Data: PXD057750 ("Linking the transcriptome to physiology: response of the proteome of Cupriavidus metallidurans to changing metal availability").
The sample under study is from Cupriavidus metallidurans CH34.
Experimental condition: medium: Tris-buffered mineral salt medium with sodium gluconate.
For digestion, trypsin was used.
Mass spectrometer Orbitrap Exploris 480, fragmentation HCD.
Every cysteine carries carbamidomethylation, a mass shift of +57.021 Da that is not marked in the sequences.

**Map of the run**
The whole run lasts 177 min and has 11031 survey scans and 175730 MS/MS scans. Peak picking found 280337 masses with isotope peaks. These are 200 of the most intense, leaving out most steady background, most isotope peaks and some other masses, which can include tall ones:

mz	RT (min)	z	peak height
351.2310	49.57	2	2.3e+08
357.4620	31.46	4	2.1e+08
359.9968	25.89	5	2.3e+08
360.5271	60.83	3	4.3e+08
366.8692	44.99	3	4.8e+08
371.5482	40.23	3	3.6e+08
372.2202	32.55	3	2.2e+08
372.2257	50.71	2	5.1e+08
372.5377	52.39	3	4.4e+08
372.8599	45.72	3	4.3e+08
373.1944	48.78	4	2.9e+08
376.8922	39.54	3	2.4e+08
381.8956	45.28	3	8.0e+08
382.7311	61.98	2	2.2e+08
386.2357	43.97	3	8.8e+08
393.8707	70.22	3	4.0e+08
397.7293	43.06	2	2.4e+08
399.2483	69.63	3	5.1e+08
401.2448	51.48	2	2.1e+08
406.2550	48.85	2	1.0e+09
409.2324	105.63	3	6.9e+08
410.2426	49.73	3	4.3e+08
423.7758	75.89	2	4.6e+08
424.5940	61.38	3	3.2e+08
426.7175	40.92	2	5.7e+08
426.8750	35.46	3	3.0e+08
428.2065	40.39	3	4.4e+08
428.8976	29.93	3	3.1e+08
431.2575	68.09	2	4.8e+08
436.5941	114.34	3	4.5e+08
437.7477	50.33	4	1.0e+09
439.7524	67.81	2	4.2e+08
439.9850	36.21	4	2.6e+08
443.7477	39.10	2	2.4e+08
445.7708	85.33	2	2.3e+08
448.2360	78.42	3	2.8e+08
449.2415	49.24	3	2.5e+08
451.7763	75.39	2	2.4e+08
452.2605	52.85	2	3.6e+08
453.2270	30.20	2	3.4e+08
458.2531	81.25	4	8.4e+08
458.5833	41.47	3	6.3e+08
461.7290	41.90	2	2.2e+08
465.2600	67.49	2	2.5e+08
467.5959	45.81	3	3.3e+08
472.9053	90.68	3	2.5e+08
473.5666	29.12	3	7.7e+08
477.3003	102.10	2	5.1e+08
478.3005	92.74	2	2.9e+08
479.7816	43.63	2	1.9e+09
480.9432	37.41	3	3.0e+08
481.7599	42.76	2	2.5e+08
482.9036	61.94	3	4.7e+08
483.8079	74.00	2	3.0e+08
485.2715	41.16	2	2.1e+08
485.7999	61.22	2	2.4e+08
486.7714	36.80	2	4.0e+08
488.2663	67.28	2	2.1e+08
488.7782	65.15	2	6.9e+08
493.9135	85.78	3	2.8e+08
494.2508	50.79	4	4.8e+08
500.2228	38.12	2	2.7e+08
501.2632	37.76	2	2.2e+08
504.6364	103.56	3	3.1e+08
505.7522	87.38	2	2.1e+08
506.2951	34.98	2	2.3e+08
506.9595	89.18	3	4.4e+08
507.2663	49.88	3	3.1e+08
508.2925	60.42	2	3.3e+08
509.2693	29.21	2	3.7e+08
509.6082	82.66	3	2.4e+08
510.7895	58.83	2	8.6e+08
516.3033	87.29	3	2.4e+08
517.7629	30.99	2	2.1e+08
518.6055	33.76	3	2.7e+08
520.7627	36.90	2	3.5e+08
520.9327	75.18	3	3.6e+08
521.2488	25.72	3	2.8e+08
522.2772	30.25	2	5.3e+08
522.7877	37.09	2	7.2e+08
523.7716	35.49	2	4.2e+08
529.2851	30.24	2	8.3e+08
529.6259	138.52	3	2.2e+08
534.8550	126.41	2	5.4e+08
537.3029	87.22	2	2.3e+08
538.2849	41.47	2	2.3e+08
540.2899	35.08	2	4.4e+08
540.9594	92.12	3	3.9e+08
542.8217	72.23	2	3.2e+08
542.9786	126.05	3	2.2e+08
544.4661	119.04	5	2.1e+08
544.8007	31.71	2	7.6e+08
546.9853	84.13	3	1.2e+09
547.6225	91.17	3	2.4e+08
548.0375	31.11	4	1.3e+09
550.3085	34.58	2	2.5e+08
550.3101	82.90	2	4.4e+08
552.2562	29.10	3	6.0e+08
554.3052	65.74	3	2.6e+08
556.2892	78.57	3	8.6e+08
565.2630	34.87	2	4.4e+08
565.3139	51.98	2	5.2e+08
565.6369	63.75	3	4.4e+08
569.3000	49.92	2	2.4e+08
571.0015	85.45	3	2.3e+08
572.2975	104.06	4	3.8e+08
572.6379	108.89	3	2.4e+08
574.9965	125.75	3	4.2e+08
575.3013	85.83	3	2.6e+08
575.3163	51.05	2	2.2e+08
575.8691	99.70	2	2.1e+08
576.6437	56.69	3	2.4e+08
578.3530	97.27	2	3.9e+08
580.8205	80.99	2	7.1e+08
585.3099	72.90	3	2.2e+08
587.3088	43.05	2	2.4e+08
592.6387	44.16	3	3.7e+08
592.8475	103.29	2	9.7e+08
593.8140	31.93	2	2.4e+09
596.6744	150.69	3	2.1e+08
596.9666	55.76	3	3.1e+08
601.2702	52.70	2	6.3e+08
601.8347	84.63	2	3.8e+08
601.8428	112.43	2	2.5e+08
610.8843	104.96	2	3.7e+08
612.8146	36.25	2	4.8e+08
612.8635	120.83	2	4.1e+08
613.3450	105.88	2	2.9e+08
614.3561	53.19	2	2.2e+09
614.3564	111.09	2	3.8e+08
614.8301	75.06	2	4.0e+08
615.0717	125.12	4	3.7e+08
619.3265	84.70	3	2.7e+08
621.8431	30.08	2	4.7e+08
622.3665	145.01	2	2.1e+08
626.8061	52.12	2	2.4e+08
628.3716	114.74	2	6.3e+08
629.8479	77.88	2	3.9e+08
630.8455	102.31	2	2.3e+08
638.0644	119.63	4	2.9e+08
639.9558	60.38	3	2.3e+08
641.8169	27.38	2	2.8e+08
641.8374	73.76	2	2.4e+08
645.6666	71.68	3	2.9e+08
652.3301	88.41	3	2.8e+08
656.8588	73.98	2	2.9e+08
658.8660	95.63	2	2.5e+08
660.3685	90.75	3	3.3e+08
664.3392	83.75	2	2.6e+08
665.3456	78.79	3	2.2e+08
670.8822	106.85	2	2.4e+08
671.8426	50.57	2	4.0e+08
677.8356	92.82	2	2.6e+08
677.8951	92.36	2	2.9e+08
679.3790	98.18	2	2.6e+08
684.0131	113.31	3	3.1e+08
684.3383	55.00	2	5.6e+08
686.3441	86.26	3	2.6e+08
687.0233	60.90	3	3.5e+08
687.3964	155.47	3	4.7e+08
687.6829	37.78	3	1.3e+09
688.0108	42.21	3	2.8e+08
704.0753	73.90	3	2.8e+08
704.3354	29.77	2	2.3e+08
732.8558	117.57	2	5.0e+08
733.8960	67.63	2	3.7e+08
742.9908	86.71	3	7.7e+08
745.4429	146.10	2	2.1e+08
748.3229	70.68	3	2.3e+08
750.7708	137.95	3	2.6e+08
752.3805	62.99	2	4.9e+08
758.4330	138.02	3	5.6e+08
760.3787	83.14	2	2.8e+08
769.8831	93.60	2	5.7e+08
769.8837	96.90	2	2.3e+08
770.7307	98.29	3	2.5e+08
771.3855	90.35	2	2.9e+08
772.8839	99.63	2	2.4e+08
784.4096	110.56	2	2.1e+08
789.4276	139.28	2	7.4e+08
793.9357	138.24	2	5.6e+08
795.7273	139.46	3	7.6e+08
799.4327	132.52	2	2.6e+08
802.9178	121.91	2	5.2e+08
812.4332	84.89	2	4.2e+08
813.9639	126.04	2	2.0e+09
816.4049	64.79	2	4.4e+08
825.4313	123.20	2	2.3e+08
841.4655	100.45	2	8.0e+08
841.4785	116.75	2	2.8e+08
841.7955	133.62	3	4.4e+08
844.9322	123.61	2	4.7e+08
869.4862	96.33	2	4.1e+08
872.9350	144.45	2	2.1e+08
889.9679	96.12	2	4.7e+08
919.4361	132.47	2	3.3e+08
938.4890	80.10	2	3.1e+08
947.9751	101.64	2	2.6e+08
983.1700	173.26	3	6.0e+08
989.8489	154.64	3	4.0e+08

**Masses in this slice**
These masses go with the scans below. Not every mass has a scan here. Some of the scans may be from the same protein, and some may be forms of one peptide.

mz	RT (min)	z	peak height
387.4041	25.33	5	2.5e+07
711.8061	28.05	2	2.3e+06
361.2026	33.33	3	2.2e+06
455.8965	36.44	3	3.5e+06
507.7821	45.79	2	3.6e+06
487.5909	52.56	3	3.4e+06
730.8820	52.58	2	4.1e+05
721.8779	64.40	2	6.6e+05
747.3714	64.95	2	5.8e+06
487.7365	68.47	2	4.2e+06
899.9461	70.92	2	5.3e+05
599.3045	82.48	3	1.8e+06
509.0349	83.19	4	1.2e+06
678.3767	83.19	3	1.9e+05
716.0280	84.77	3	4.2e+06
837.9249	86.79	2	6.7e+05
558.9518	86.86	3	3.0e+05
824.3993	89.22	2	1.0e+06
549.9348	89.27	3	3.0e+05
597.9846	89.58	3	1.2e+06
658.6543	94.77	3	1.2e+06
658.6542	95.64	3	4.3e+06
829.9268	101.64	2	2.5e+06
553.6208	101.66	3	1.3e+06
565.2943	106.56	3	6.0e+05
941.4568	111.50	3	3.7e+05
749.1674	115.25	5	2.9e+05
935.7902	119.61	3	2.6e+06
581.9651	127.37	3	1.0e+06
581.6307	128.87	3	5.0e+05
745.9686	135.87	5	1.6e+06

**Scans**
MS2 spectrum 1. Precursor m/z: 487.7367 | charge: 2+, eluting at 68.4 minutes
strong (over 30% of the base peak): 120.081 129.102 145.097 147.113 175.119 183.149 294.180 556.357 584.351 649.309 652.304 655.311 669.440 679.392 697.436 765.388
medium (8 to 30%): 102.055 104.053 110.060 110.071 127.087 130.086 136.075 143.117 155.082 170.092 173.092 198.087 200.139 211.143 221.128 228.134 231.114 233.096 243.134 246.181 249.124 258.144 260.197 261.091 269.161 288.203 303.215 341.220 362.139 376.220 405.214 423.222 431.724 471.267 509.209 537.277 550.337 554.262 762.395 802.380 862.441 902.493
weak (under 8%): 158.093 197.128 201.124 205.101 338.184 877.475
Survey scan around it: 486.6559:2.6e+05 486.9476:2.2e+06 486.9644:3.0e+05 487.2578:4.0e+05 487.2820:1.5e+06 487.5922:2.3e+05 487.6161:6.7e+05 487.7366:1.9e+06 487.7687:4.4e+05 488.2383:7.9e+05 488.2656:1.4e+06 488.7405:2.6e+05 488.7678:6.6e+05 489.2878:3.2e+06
Call: ATFTMEFK
Estimated confidence: 99%
Assignments: 102.055 -> imm. E | 104.053 -> imm. M | 120.081 -> imm. F | 129.102 -> y1-H2O | 130.086 -> y1-NH3 | 145.097 -> a2 | 147.113 -> y1 | 155.082 -> b2-H2O | 173.092 -> b2 | 294.180 -> y2 | 362.139 -> int(TME) | 405.214 -> y3-H2O | 423.222 -> y3 | 509.209 -> int(FTME) | 554.262 -> y4 | 655.311 -> y5 | 802.380 -> y6
Probably co-isolated: RGLSGLLLGSETQK [z=3] - 376.220 -> y3 | 471.267 -> b5 | 584.351 -> b6 | 649.309 -> y6 | 697.436 -> b7 | 762.395 -> y7

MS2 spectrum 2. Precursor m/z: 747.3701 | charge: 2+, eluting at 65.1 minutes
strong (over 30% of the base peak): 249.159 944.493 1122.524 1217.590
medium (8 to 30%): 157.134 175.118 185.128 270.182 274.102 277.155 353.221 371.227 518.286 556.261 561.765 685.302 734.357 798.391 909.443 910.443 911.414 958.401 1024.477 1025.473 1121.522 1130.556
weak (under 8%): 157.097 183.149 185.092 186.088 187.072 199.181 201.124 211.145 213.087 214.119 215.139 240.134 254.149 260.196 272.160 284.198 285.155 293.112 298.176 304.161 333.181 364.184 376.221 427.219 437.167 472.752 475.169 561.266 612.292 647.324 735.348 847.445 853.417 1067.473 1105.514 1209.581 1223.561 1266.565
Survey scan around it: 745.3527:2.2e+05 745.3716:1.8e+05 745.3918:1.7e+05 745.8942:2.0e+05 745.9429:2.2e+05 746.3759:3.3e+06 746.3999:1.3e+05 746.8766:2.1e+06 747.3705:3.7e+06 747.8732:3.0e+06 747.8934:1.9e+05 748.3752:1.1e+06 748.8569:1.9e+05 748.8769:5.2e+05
Call: YLSGEPLSEEEIK
Estimated confidence: 99%
Assignments: 183.149 -> int(PL-CO) | 187.072 -> int(GE) | 201.124 -> int(LS) | 211.145 -> int(PL) | 249.159 -> a2 | 260.196 -> y2 | 274.102 -> int(SGE) | 277.155 -> b2 | 298.176 -> int(PLS) | 364.184 -> b3 | 371.227 -> y3-H2O | 427.219 -> int(EPLS) | 472.752 -> y8++ | 475.169 -> int(SEEE) | 518.286 -> y4 | 556.261 -> int(PLSEE) | 647.324 -> y5 | 685.302 -> int(PLSEEE) | 734.357 -> y6 | 847.445 -> y7 | 944.493 -> y8 | 1105.514 -> b10 | 1130.556 -> y10 | 1217.590 -> y11
Probably co-isolated: ALVNAIYDQETQK [z=2] - 185.128 -> b2 | 284.198 -> b3 | 376.221 -> y3 | 911.414 -> y7 | 1209.581 -> y10

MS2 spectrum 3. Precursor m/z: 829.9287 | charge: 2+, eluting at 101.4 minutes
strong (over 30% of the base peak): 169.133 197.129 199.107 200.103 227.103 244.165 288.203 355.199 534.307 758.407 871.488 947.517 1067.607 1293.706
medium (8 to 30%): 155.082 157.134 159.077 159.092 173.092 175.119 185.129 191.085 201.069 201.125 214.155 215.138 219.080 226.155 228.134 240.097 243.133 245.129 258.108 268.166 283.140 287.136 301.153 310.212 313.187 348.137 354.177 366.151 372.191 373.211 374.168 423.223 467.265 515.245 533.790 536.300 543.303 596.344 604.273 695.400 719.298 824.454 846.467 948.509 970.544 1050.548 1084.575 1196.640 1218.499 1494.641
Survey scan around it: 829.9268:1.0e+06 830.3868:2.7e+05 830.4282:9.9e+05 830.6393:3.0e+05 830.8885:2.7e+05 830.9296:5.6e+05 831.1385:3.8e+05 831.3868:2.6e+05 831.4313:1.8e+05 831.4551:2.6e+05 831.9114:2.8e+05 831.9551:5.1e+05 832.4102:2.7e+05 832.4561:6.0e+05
Call: MSFPEPVISQAVEPK
Estimated confidence: 99%
Assignments: 191.085 -> a2 | 201.069 -> b2-H2O | 219.080 -> b2 | 226.155 -> y2-H2O | 244.165 -> y2 | 287.136 -> int(SQA) | 310.212 -> int(PVI) | 348.137 -> b3-H2O | 355.199 -> y3-H2O | 366.151 -> b3 | 373.211 -> y3 | 374.168 -> int(FPE) | 423.223 -> int(PEPV) | 534.307 -> y10++ | 596.344 -> int(PVISQA) | 758.407 -> y7 | 871.488 -> y8 | 970.544 -> y9 | 1067.607 -> y10 | 1196.640 -> y11 | 1293.706 -> y12

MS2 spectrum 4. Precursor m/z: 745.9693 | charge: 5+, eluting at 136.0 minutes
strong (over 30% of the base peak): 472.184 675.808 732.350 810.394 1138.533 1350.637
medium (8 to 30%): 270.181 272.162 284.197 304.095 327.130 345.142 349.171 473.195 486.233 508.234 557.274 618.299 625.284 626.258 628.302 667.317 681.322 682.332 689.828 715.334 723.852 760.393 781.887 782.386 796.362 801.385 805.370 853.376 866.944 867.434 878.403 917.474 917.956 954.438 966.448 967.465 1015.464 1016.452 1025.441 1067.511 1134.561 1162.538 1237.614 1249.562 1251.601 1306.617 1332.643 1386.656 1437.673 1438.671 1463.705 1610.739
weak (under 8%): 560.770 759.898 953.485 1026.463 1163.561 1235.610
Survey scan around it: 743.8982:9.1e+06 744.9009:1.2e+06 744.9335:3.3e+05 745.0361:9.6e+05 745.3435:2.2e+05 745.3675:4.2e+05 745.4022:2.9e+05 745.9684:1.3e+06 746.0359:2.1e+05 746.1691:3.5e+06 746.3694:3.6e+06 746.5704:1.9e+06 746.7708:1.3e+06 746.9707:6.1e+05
Call: VIATGDLTDDHVLPAMGDATLGVITSFHYSAAHDSK
Estimated confidence: 99%
Assignments: 270.181 -> int(LGV) | 272.162 -> int(TLG) | 284.197 -> b3 | 304.095 -> int(MGD) | 345.142 -> int(ATGD) | 349.171 -> y3 | 472.184 -> int(PAMGD) | 486.233 -> y4 | 508.234 -> y9++ | 557.274 -> y5 | 560.770 -> b11-H2O++ | 625.284 -> y11++ | 628.302 -> y6 | 675.808 -> y12++ | 715.334 -> y7 | 732.350 -> y13++ | 759.898 -> b15++ | 760.393 -> b15++ M+1 | 781.887 -> y14++ | 782.386 -> y14++ M+1 | 801.385 -> y15-H2O++ | 810.394 -> y15++ | 866.944 -> y16++ | 878.403 -> y8 | 917.474 -> y17++ | 1015.464 -> y9 | 1138.533 -> b11 | 1162.538 -> y10 | 1237.614 -> b12 | 1249.562 -> y11 | 1463.705 -> y13

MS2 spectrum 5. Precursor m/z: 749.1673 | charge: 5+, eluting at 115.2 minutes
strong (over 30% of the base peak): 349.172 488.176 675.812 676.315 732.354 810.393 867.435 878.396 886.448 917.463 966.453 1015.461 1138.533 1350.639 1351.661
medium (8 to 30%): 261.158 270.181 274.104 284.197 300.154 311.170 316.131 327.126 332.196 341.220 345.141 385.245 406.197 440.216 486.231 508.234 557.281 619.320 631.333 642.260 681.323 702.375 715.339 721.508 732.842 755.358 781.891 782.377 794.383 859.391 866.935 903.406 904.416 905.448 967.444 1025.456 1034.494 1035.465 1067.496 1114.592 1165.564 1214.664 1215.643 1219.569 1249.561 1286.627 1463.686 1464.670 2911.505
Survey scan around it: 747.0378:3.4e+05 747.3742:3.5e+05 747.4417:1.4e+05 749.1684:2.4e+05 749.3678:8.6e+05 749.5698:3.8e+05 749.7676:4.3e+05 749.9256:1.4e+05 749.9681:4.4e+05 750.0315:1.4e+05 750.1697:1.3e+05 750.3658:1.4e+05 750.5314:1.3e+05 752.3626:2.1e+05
Relative to scan 4, this peptide measures about 15.99 Da heavier. Recurring here: scan 4's y11, y12++, y13, y13++, y14++, y15++, y16++ and y17++.
Call: VIATGDLTDDHVLPAM(ox)GDATLGVITSFHYSAAHDSK
Estimated confidence: 90%
Assignments: 270.181 -> int(LGV) | 274.104 -> int(TGD) | 284.197 -> b3 | 316.131 -> int(PAM(ox)) | 345.141 -> int(ATGD) | 349.172 -> y3 | 385.245 -> b4 | 486.231 -> y4 | 508.234 -> y9++ | 675.812 -> y12++ | 676.315 -> y12++ M+1 | 715.339 -> y7 | 732.354 -> y13++ | 781.891 -> y14++ | 810.393 -> y15++ | 866.935 -> y16++ | 867.435 -> y16++ M+1 | 878.396 -> y8 | 886.448 -> b9 | 917.463 -> y17++ | 1015.461 -> y9 | 1138.533 -> b11 | 1249.561 -> y11 | 1463.686 -> y13

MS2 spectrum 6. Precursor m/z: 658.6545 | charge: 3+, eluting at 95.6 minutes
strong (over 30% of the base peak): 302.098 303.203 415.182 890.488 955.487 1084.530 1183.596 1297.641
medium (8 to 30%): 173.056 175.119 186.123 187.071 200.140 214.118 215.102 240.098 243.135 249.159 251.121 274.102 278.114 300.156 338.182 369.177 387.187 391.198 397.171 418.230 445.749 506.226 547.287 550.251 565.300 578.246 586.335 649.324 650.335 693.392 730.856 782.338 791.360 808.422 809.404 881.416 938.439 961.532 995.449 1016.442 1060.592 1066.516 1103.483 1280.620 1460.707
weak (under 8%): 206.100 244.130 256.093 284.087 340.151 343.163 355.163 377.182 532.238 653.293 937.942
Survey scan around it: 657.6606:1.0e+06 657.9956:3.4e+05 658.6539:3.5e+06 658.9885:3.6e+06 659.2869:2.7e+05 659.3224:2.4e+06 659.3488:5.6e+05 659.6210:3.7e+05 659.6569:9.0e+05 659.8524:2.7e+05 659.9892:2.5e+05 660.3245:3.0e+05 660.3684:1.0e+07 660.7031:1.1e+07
Call: VN(deam)GELYNVEFDKFDGVK
Estimated confidence: 98%
Assignments: 215.102 -> b2 | 244.130 -> a3 | 284.087 -> int(N(deam)GE-H2O) | 300.156 -> int(GEL) | 302.098 -> int(N(deam)GE) | 303.203 -> y3 | 343.163 -> int(NVE) | 377.182 -> int(YNV) | 391.198 -> int(LYN) | 415.182 -> int(N(deam)GEL) | 418.230 -> y4 | 506.226 -> int(YNVE) | 547.287 -> y5-H2O | 565.300 -> y5 | 649.324 -> y11++ | 693.392 -> y6 | 730.856 -> y12++ | 791.360 -> b7 | 808.422 -> y7 | 937.942 -> y16++ | 955.487 -> y8 | 1066.516 -> y9-H2O | 1084.530 -> y9 | 1183.596 -> y10 | 1280.620 -> y11-NH3 | 1297.641 -> y11 | 1460.707 -> y12

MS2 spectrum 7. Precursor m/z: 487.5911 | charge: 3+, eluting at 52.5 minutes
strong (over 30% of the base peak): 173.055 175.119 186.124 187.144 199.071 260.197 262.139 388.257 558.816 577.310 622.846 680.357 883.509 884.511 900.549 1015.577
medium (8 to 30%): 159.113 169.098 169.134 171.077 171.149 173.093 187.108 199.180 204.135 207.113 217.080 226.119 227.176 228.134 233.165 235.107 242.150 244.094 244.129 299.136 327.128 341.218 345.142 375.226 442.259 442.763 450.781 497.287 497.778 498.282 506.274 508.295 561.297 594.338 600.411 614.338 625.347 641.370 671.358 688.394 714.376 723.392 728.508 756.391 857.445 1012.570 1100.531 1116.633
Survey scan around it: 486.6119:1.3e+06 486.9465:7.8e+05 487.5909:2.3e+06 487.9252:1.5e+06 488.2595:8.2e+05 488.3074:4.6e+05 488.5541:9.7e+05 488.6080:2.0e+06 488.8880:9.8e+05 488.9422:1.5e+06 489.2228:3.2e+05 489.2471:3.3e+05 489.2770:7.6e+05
Call: TN(deam)GATDGDKLVGALK
Estimated confidence: 99%
Assignments: 199.071 -> b2-H2O | 217.080 -> b2 | 228.134 -> int(VGA) | 242.150 -> int(GAL) | 244.094 -> int(N(deam)GA) | 260.197 -> y2 | 327.128 -> b4-H2O | 341.218 -> int(LVGA) | 345.142 -> b4 | 388.257 -> y4 | 442.259 -> y9-NH3++ | 450.781 -> y9++ | 508.295 -> y10++ | 558.816 -> y11++ | 594.338 -> y12++ | 600.411 -> y6 | 614.338 -> y13-NH3++ | 622.846 -> y13++ | 671.358 -> y14-H2O++ | 680.357 -> y14++ | 728.508 -> y7 | 883.509 -> y9-NH3 | 900.549 -> y9 | 1015.577 -> y10 | 1116.633 -> y11

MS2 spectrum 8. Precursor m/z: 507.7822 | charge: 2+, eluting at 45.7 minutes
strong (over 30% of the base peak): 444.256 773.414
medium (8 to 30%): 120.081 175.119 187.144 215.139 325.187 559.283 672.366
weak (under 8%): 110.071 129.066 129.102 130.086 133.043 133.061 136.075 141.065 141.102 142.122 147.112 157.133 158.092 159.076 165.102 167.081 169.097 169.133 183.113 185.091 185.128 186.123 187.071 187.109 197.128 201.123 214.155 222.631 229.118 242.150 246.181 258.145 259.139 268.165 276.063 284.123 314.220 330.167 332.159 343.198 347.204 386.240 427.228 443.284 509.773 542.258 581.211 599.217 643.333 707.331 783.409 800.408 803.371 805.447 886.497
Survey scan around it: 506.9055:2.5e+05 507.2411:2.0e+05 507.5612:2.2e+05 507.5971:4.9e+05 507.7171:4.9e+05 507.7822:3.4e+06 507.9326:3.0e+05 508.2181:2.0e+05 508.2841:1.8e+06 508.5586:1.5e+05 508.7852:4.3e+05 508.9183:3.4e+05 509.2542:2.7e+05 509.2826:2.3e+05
Call: GAITIDPATR
Estimated confidence: 99%
Assignments: 129.066 -> b2 | 141.102 -> int(PA-CO) | 157.133 -> int(AI-CO) | 158.092 -> y1-NH3 | 169.097 -> int(PA) | 175.119 -> y1 | 185.128 -> int(AI) | 187.144 -> int(IT-CO) | 197.128 -> int(IT-H2O) | 201.123 -> int(ID-CO) | 214.155 -> a3 | 215.139 -> int(IT) | 229.118 -> int(ID) | 242.150 -> b3 | 259.139 -> y2-NH3 | 284.123 -> int(DPA) | 325.187 -> b4-H2O | 330.167 -> int(TID) | 343.198 -> b4 | 347.204 -> y3 | 427.228 -> y4-NH3 | 444.256 -> y4 | 542.258 -> y5-NH3 | 559.283 -> y5 | 672.366 -> y6 | 773.414 -> y7 | 886.497 -> y8

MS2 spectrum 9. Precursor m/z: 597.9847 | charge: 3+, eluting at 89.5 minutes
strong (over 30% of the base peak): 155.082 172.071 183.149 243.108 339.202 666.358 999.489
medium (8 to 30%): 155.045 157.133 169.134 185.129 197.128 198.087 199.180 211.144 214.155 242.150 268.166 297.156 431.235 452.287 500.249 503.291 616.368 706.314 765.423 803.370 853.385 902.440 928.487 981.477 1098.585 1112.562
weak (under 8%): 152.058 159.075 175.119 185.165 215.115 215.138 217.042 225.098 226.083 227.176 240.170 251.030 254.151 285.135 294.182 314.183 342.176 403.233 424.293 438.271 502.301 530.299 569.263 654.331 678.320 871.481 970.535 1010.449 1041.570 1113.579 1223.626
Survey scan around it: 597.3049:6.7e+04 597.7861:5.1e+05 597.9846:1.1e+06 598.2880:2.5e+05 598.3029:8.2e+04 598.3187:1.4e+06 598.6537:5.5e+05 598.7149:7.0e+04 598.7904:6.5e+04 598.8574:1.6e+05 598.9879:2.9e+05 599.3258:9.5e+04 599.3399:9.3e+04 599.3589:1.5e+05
Call: GNAVPIQIPVGAEDHFK
Estimated confidence: 99%
Assignments: 155.045 -> b2-NH3 | 172.071 -> b2 | 215.115 -> a3 | 225.098 -> b3-H2O | 226.083 -> b3-NH3 | 243.108 -> b3 | 254.151 -> int(PVG) | 268.166 -> int(AVP) | 294.182 -> y2 | 314.183 -> a4 | 339.202 -> int(PIQ) | 342.176 -> b4 | 431.235 -> y3 | 438.271 -> int(VPIQ) | 452.287 -> int(PIQI) | 500.249 -> y9++ | 803.370 -> y7 | 902.440 -> y8 | 981.477 -> y9-H2O | 999.489 -> y9 | 1112.562 -> y10

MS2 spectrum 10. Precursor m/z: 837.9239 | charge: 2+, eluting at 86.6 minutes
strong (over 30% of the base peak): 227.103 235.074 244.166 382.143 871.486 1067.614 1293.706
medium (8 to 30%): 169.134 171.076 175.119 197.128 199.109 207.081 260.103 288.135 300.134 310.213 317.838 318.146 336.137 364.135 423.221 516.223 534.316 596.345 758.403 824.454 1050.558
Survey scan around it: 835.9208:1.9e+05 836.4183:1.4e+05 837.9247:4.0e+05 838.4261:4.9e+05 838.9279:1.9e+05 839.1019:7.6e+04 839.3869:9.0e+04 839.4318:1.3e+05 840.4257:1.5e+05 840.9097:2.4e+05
Relative to scan 3, the neutral mass is about 15.99 Da heavier. Shared peaks include scan 3's y2, y7, y8, y10 and y12. Shifted by that mass: that scan's b2 to 235.074, b3 to 382.143.
Call: M(ox)SFPEPVISQAVEPK
Estimated confidence: 90%
Assignments: 169.134 -> int(PV-CO) | 171.076 -> b2-CH4SO | 197.128 -> int(PV) | 199.109 -> int(PE-CO) | 207.081 -> a2 | 227.103 -> int(PE) | 235.074 -> b2 | 244.166 -> y2 | 310.213 -> int(PVI) | 318.146 -> b3-CH4SO | 364.135 -> b3-H2O | 382.143 -> b3 | 423.221 -> int(PEPV) | 758.403 -> y7 | 871.486 -> y8 | 1067.614 -> y10 | 1293.706 -> y12

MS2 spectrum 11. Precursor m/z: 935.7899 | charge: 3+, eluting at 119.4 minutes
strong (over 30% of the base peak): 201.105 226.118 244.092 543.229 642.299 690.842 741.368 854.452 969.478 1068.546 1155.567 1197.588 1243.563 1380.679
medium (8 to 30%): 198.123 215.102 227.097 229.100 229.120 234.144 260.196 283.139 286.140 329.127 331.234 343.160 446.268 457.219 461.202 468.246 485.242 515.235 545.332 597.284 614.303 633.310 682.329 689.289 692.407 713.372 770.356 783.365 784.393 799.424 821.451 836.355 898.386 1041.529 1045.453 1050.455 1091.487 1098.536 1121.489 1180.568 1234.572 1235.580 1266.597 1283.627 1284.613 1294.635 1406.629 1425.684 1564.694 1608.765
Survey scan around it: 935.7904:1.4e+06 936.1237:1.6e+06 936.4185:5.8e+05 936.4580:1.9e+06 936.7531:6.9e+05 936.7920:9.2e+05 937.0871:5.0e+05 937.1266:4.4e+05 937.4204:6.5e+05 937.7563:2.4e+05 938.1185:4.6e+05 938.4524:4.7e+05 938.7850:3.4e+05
Call: GQYGHVVLDVEPMPQGGGYEFVDAIK
Estimated confidence: 99%
Assignments: 198.123 -> int(PQ-CO) | 201.105 -> int(PM-CO) | 215.102 -> int(DV) | 226.118 -> int(PQ) | 229.100 -> int(PM) | 229.120 -> int(LD) | 260.196 -> y2 | 283.139 -> int(PQG) | 286.140 -> int(VDA) | 331.234 -> y3 | 457.219 -> int(YGHV) | 485.242 -> b9++ | 515.235 -> a5 | 543.229 -> b5 | 545.332 -> y5 | 614.303 -> a6 | 633.310 -> y12-H2O++ | 642.299 -> b6 | 682.329 -> y13-NH3++ | 690.842 -> y13++ | 713.372 -> a7 | 741.368 -> b7 | 854.452 -> b8 | 969.478 -> b9 | 1041.529 -> y9 | 1068.546 -> b10 | 1098.536 -> y10 | 1155.567 -> y11 | 1197.588 -> b11 | 1266.597 -> y12-NH3 | 1283.627 -> y12 | 1294.635 -> b12 | 1380.679 -> y13 | 1425.684 -> b13 | 1608.765 -> y15

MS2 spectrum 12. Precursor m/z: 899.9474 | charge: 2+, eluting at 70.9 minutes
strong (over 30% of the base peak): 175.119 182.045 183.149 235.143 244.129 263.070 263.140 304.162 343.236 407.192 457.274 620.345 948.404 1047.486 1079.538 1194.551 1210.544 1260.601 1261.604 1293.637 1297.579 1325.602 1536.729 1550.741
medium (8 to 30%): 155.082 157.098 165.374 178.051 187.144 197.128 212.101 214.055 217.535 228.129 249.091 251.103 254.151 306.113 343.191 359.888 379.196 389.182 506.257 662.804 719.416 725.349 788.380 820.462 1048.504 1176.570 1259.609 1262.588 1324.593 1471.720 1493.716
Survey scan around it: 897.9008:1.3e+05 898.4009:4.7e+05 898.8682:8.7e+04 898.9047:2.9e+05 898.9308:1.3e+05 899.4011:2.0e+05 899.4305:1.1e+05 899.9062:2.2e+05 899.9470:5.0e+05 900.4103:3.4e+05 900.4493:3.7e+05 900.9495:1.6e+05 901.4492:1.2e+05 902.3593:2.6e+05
Call: VYSGVVN(deam)SGDTVYNPVK
Estimated confidence: 99%
Assignments: 235.143 -> a2 | 244.129 -> int(SGV) | 263.140 -> b2 | 343.236 -> y3 | 379.196 -> a4 | 389.182 -> b4-H2O | 407.192 -> b4 | 457.274 -> y4 | 506.257 -> b5 | 620.345 -> y5 | 719.416 -> y6 | 820.462 -> y7 | 1079.538 -> y10 | 1176.570 -> y11-H2O | 1194.551 -> y11 | 1293.637 -> y12 | 1324.593 -> b13-H2O | 1325.602 -> b13-NH3 | 1536.729 -> y15

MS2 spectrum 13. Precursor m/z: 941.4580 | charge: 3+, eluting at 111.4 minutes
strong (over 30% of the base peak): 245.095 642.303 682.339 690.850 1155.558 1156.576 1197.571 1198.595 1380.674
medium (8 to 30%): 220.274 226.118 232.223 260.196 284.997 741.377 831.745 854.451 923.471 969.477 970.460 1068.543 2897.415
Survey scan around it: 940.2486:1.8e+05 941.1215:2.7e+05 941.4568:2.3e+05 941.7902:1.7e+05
Call: GQYGHVVLDVEPM(ox)PQGGGYEFVDAIK picked at isotope +1
Estimated confidence: 85%
Assignments: 226.118 -> int(PQ) | 245.095 -> int(PM(ox)) | 260.196 -> y2 | 642.303 -> b6 | 682.339 -> y13-NH3++ | 690.850 -> y13++ | 741.377 -> b7 | 854.451 -> b8 | 969.477 -> b9 | 1068.543 -> b10 | 1155.558 -> y11 | 1197.571 -> b11 | 1380.674 -> y13

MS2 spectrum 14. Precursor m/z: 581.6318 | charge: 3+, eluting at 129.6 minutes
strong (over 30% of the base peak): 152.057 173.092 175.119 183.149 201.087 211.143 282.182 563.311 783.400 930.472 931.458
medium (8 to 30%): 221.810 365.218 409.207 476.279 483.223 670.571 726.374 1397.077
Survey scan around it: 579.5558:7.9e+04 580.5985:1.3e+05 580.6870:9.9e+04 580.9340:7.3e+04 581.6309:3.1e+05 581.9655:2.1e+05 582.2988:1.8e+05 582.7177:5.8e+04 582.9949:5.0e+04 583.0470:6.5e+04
Call: AEVPLATMFGYSTSLR
Estimated confidence: 90%
Assignments: 173.092 -> a2 | 175.119 -> y1 | 183.149 -> int(PL-CO) | 201.087 -> b2 | 211.143 -> int(PL) | 282.182 -> int(PLA) | 476.279 -> y4 | 563.311 -> y5 | 726.374 -> y6 | 783.400 -> y7 | 930.472 -> y8

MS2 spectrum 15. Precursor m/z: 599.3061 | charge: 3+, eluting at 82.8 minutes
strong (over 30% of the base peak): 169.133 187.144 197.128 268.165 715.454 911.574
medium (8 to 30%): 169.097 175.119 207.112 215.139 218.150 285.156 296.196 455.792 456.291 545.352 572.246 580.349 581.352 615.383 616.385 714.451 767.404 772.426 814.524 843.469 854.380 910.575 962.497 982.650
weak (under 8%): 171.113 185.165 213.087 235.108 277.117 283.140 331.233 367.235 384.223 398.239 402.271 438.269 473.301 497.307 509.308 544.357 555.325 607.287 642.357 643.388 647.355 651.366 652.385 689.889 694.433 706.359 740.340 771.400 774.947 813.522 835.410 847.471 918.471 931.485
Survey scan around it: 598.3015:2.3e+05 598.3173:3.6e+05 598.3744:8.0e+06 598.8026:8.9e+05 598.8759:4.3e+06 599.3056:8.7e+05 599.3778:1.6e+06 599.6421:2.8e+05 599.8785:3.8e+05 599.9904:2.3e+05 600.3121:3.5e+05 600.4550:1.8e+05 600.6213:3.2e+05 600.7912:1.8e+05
Call: HYAEAPANVAEAVINAR
Estimated confidence: 90%
Assignments: 175.119 -> y1 | 555.325 -> y5-NH3 | 572.246 -> b5 | 643.388 -> y6 | 740.340 -> b7 | 772.426 -> y7 | 843.469 -> y8 | 854.380 -> b8

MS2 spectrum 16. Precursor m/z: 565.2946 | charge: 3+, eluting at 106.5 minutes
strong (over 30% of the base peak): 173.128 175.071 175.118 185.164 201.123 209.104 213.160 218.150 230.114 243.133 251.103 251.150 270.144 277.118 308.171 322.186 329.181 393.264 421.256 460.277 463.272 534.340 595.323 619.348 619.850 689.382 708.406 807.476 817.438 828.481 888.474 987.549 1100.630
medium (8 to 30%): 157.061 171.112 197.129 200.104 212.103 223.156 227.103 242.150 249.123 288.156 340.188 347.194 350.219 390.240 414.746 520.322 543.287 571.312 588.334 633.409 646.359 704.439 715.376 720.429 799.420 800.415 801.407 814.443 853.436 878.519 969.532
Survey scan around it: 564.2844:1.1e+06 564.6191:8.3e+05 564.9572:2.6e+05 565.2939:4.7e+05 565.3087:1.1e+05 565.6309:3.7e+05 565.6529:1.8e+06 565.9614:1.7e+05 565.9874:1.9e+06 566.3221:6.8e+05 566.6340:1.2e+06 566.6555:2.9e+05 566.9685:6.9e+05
Call: FEYTDIPPELVATAK
Estimated confidence: 90%
Assignments: 201.123 -> y2-NH3 | 218.150 -> y2 | 249.123 -> a2 | 277.118 -> b2 | 390.240 -> y4 | 414.746 -> y8++ | 463.272 -> y9++ | 828.481 -> y8
Probably co-isolated: SSLVAHLVAQTQLEAK [z=3] - 175.071 -> b2 | 288.156 -> b3 | 347.194 -> y3 | 460.277 -> y4 | 588.334 -> y5 | 595.323 -> b6 | 689.382 -> y6 | 708.406 -> b7 | 807.476 -> b8 | 817.438 -> y7 | 888.474 -> y8 | 987.549 -> y9 | 1100.630 -> y10

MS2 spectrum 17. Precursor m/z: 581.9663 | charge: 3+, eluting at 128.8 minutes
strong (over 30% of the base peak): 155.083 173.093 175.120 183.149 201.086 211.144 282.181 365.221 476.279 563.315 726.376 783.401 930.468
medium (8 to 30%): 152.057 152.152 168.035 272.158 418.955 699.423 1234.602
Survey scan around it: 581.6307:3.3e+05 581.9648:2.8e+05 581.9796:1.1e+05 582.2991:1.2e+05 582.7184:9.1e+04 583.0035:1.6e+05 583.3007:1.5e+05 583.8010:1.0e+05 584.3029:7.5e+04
Call: AEVPLATMFGYSTSLR picked at isotope +1
Estimated confidence: 90%
Assignments: 173.093 -> a2 | 175.120 -> y1 | 183.149 -> int(PL-CO) | 201.086 -> b2 | 211.144 -> int(PL) | 272.158 -> a3 | 282.181 -> int(PLA) | 476.279 -> y4 | 563.315 -> y5 | 726.376 -> y6 | 783.401 -> y7 | 930.468 -> y8

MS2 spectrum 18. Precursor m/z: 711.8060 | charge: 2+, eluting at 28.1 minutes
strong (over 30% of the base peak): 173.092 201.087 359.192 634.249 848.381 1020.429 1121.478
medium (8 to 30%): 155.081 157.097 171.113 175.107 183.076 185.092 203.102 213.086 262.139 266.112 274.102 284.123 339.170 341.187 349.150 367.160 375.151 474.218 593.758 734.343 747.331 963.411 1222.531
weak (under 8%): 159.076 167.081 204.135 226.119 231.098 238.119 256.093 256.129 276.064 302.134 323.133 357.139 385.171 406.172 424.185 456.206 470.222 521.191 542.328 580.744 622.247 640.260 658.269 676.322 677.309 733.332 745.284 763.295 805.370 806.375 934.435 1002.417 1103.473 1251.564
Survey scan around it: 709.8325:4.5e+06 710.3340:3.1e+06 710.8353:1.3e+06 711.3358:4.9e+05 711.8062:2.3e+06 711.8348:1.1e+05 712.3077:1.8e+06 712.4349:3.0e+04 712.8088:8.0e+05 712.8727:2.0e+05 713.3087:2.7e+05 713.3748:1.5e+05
Call: EATTGDTLCDPDK
Estimated confidence: 99%
Assignments: 159.076 -> int(TG) | 173.092 -> a2 | 175.107 -> int(TT-CO) | 183.076 -> b2-H2O | 185.092 -> int(DP-CO) | 201.087 -> b2 | 203.102 -> int(TT) | 213.086 -> int(DP) | 256.093 -> int(TGD-H2O) | 262.139 -> y2 | 274.102 -> int(TGD) | 276.064 -> int(CD) | 284.123 -> b3-H2O | 302.134 -> b3 | 359.192 -> y3 | 375.151 -> int(TTGD) | 385.171 -> b4-H2O | 456.206 -> y4-H2O | 474.218 -> y4 | 634.249 -> y5 | 658.269 -> b7-H2O | 747.331 -> y6 | 848.381 -> y7 | 963.411 -> y8 | 1002.417 -> y9-H2O | 1020.429 -> y9 | 1103.473 -> y10-H2O | 1121.478 -> y10 | 1222.531 -> y11

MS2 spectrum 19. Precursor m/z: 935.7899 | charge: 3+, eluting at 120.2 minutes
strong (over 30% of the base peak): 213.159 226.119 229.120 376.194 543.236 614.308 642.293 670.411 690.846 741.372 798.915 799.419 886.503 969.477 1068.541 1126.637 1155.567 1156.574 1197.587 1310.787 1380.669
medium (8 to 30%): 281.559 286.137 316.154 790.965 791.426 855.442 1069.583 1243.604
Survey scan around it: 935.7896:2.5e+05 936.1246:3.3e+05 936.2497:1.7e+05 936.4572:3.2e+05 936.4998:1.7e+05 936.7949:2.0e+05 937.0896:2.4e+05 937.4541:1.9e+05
The same precursor as scan 11. Shared peaks include that scan's b6, b7, b9, b10, b11, y11, y13 and y13++.
Call: GQYGHVVLDVEPMPQGGGYEFVDAIK
Estimated confidence: 90%
Assignments: 213.159 -> int(VL) | 226.119 -> int(PQ) | 229.120 -> int(LD) | 286.137 -> int(VDA) | 543.236 -> b5 | 614.308 -> a6 | 642.293 -> b6 | 690.846 -> y13++ | 741.372 -> b7 | 969.477 -> b9 | 1068.541 -> b10 | 1155.567 -> y11 | 1156.574 -> y11 M+1 | 1197.587 -> b11 | 1380.669 -> y13

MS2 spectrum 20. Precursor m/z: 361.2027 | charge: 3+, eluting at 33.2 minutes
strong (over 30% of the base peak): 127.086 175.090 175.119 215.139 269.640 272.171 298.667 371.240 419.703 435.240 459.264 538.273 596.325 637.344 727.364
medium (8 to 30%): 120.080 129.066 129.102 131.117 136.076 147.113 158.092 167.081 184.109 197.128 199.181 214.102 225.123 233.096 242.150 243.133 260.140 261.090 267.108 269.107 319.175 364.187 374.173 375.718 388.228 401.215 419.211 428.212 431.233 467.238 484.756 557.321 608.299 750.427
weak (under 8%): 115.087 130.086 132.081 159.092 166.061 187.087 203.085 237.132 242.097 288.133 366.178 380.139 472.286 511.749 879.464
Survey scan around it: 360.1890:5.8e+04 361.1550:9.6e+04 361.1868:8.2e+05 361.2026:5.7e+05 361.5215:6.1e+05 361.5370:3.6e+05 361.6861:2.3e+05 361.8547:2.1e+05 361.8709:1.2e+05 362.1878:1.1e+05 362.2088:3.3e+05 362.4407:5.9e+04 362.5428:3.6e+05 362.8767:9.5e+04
Call: ILQMHANVR
Estimated confidence: 99%
Assignments: 158.092 -> y1-NH3 | 175.119 -> y1 | 199.181 -> a2 | 298.667 -> y5++ | 364.187 -> y6++ | 388.228 -> y3 | 419.703 -> y7-NH3++ | 428.212 -> y7++ | 459.264 -> y4 | 484.756 -> y8++ | 596.325 -> y5 | 727.364 -> y6

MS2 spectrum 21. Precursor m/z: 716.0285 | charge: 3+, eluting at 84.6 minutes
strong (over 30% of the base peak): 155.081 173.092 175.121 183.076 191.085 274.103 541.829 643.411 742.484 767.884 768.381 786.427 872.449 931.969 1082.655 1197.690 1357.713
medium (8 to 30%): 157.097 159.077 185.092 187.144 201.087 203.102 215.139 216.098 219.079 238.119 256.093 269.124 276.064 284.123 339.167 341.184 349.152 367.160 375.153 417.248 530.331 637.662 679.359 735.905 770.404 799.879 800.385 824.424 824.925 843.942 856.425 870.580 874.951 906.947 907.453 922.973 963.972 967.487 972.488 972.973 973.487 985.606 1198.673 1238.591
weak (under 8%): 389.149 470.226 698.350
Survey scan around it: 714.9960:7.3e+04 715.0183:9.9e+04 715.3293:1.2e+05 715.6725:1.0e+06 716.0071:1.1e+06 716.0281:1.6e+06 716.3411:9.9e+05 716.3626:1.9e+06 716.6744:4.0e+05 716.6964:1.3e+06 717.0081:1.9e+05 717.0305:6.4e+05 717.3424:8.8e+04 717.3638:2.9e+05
Against scan 18, this peptide measures about 723.47 Da heavier. Recurring here: that scan's b2. Shifted by that mass: scan 18's y2 to 985.606 (y8 here), y3 to 1082.655 (y9 here), y4 to 1197.690 (y10 here), y5 to 1357.713 (y11 here).
Call: EATTGDTLCDPDKVIILER
Estimated confidence: 99%
Assignments: 159.077 -> int(TG) | 173.092 -> a2 | 175.121 -> y1 | 183.076 -> b2-H2O | 185.092 -> int(TT-H2O) | 187.144 -> int(TL-CO) | 201.087 -> b2 | 203.102 -> int(TT) | 215.139 -> int(TL) | 256.093 -> int(TGD-H2O) | 274.103 -> int(TGD) | 276.064 -> int(CD) | 284.123 -> b3-H2O | 341.184 -> int(PDK) | 375.153 -> int(TTGD) | 389.149 -> int(LCD) | 417.248 -> y3 | 530.331 -> y4 | 541.829 -> y9++ | 643.411 -> y5 | 679.359 -> y11++ | 735.905 -> y12++ | 742.484 -> y6 | 786.427 -> y13++ | 799.879 -> b15-H2O++ | 800.385 -> b15-H2O++ M+1 | 843.942 -> y14++ | 856.425 -> b16-H2O++ | 870.580 -> y7 | 872.449 -> y15++ | 922.973 -> y16++ | 973.487 -> y17++ | 985.606 -> y8 | 1082.655 -> y9 | 1197.690 -> y10 | 1357.713 -> y11

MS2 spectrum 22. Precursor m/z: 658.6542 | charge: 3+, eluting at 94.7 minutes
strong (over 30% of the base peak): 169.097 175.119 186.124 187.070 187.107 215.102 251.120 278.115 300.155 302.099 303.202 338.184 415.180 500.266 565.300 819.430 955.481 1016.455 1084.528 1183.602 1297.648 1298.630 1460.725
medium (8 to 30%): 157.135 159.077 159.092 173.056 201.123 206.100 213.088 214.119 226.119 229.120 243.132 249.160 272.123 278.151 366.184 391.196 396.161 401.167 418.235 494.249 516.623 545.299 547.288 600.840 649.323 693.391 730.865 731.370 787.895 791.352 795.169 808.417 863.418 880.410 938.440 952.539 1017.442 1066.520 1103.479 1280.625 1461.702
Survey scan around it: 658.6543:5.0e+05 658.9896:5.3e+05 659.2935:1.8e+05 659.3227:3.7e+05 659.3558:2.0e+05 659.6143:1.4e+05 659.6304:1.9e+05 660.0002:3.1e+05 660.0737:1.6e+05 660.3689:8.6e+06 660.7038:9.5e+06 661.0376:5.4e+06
The same precursor as scan 6. Shared peaks include that scan's y7, y8, y9, y10, y11, y11++, y12 and y12++.
Call: VN(deam)GELYNVEFDKFDGVK
Estimated confidence: 98%
Assignments: 187.107 -> a2 | 215.102 -> b2 | 272.123 -> b3 | 300.155 -> int(GEL) | 302.099 -> int(N(deam)GE) | 303.202 -> y3 | 391.196 -> int(LYN) | 401.167 -> b4 | 415.180 -> int(N(deam)GEL) | 418.235 -> y4 | 547.288 -> y5-H2O | 565.300 -> y5 | 649.323 -> y11++ | 693.391 -> y6 | 730.865 -> y12++ | 731.370 -> y12++ M+1 | 791.352 -> b7 | 808.417 -> y7 | 955.481 -> y8 | 1066.520 -> y9-H2O | 1084.528 -> y9 | 1183.602 -> y10 | 1280.625 -> y11-NH3 | 1297.648 -> y11 | 1460.725 -> y12

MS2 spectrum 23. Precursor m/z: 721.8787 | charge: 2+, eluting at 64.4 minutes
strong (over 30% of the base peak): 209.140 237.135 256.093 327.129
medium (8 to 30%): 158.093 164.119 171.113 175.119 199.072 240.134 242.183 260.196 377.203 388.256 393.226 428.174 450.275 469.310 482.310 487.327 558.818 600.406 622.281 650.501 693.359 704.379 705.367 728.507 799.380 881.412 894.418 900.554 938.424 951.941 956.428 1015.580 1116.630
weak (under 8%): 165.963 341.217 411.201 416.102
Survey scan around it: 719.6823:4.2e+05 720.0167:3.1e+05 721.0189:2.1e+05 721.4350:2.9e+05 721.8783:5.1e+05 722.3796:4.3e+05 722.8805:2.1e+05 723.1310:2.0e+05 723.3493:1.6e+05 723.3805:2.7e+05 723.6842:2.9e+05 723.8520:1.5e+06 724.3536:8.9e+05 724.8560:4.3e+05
Compared with scan 7, the neutral mass is about 18.01 Da lighter. The peaks in common include scan 7's y2, y4, y6, y7, y9, y10, y11 and y11++. Shifted by that mass: that scan's b2 to 199.072, b4 to 327.129.
Call: TN(-nh3)GATDGDKLVGALK
Estimated confidence: 75%
Assignments: 199.072 -> b2 | 256.093 -> b3 | 260.196 -> y2 | 327.129 -> b4 | 341.217 -> int(LVGA) | 388.256 -> y4 | 428.174 -> b5 | 487.327 -> y5 | 558.818 -> y11++ | 600.406 -> y6 | 728.507 -> y7 | 900.554 -> y9 | 938.424 -> b10-H2O | 956.428 -> b10 | 1015.580 -> y10 | 1116.630 -> y11

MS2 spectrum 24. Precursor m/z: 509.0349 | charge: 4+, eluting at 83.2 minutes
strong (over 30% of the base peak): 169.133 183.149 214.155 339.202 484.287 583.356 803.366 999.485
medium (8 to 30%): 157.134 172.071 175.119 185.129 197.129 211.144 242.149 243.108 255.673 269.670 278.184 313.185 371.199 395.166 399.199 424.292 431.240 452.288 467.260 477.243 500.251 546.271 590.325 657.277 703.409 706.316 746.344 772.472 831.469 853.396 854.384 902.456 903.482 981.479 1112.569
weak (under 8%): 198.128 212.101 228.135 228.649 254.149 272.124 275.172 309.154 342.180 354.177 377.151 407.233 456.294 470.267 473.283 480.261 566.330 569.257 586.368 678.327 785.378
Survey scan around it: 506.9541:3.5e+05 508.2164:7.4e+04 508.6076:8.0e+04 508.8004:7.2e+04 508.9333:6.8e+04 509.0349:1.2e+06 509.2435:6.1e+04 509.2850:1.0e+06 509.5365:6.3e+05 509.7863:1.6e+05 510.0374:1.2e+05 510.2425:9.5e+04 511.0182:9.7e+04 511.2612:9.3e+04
Against scan 9, this peptide measures about 241.18 Da heavier. Recurring here: scan 9's y3, y7, y9, y9++ and y10. Shifted by that mass: scan 9's b3 to 484.287 (b5 here), b4 to 583.356 (b6 here).
Call: LKGNAVPIQIPVGAEDHFK
Estimated confidence: 90%
Assignments: 228.135 -> int(VGA) | 243.108 -> int(GNA) | 254.149 -> int(PVG) | 339.202 -> int(PIQ) | 431.240 -> y3 | 452.288 -> int(PIQI) | 456.294 -> a5 | 467.260 -> b5-NH3 | 484.287 -> b5 | 500.251 -> y9++ | 546.271 -> y4 | 566.330 -> b6-NH3 | 569.257 -> int(PVGAED) | 583.356 -> b6 | 746.344 -> y6 | 803.366 -> y7 | 981.479 -> y9-H2O | 999.485 -> y9 | 1112.569 -> y10

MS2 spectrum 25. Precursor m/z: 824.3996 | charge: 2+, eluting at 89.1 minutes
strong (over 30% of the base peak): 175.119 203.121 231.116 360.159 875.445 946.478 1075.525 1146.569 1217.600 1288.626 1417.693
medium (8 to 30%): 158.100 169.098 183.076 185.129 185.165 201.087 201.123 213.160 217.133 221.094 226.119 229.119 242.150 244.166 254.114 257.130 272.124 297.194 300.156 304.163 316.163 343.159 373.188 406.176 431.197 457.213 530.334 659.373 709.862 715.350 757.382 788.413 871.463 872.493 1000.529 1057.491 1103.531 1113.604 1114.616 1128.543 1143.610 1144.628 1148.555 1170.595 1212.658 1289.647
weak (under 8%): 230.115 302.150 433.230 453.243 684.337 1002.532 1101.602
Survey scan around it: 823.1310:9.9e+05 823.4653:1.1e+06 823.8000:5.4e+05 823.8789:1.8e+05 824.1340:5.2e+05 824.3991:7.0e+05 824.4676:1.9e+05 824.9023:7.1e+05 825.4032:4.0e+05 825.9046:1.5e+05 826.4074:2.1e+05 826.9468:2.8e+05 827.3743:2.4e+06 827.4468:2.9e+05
Call: MVEAAAEASEELLER
Estimated confidence: 99%
Assignments: 175.119 -> y1 | 183.076 -> int(EA-H2O) | 201.087 -> int(EA) | 201.123 -> int(VE-CO) | 203.121 -> a2 | 229.119 -> int(VE) | 231.116 -> b2 | 254.114 -> int(EAA-H2O) | 272.124 -> int(EAA) | 300.156 -> int(VEA) | 304.163 -> y2 | 343.159 -> int(EAAA) | 360.159 -> b3 | 431.197 -> b4 | 530.334 -> y4 | 659.373 -> y5 | 788.413 -> y6 | 875.445 -> y7 | 946.478 -> y8 | 1075.525 -> y9 | 1128.543 -> y10-H2O | 1146.569 -> y10 | 1217.600 -> y11 | 1288.626 -> y12 | 1417.693 -> y13

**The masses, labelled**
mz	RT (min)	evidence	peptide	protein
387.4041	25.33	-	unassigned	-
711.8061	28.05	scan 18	EATTGDTLCDPDK	fusA2
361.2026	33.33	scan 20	ILQMHANVR	fusA2
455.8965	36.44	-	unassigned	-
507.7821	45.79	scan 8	GAITIDPATR	ABC transporter substrate binding protein (Q1LDY9)
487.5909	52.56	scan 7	TN(deam)GATDGDKLVGALK	ABC transporter substrate binding protein (Q1LDY9)
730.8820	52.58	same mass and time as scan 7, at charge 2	TN(deam)GATDGDKLVGALK	ABC transporter substrate binding protein (Q1LDY9)
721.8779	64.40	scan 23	TN(-nh3)GATDGDKLVGALK (uncertain)	ABC transporter substrate binding protein (Q1LDY9), if the peptide is right
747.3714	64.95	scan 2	YLSGEPLSEEEIK	fusA2
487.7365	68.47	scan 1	ATFTMEFK	fusA2
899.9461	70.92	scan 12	VYSGVVN(deam)SGDTVYNPVK	fusA2
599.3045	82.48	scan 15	HYAEAPANVAEAVINAR	fusA2
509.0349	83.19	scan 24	LKGNAVPIQIPVGAEDHFK	fusA2
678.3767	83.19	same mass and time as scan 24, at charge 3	LKGNAVPIQIPVGAEDHFK	fusA2
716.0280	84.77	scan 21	EATTGDTLCDPDKVIILER	fusA2
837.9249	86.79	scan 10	M(ox)SFPEPVISQAVEPK	fusA2
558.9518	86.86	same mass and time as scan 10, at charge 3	M(ox)SFPEPVISQAVEPK	fusA2
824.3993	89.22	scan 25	MVEAAAEASEELLER	fusA2
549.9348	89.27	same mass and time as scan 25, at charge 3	MVEAAAEASEELLER	fusA2
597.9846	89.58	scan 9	GNAVPIQIPVGAEDHFK	fusA2
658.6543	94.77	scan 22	VN(deam)GELYNVEFDKFDGVK	ABC transporter substrate binding protein (Q1LDY9)
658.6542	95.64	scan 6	VN(deam)GELYNVEFDKFDGVK	ABC transporter substrate binding protein (Q1LDY9)
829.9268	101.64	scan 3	MSFPEPVISQAVEPK	fusA2
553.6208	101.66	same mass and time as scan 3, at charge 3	MSFPEPVISQAVEPK	fusA2
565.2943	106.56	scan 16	FEYTDIPPELVATAK	fusA2
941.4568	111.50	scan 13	GQYGHVVLDVEPM(ox)PQGGGYEFVDAIK picked at isotope +1	fusA2
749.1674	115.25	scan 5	VIATGDLTDDHVLPAM(ox)GDATLGVITSFHYSAAHDSK	ABC transporter substrate binding protein (Q1LDY9)
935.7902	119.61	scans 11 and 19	GQYGHVVLDVEPMPQGGGYEFVDAIK	fusA2
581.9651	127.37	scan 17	AEVPLATMFGYSTSLR picked at isotope +1	fusA2
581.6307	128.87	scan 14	AEVPLATMFGYSTSLR	fusA2
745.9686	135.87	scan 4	VIATGDLTDDHVLPAMGDATLGVITSFHYSAAHDSK	ABC transporter substrate binding protein (Q1LDY9)

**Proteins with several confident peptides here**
- Scans 1, 2, 3, 9, 10, 11, 12, 13, 14, 15, 16, 17, 18, 19, 20, 21, 24 and 25: 14 peptides of Elongation factor G 2 (fusA2, Q1LAN7). These scans cover residues 162-180, 202-216, 222-249, 336-352, 361-369, 388-421, 511-536, 653-668 and 675-699 of its 702 residues.
- Scans 4, 5, 6, 7, 8 and 22: 4 peptides of ABC transporter substrate binding protein (Rmet_4775, Q1LDY9). These scans cover residues 252-287, 327-341, 350-359 and 373-389 of its 393 residues. Scan 23 may belong here too.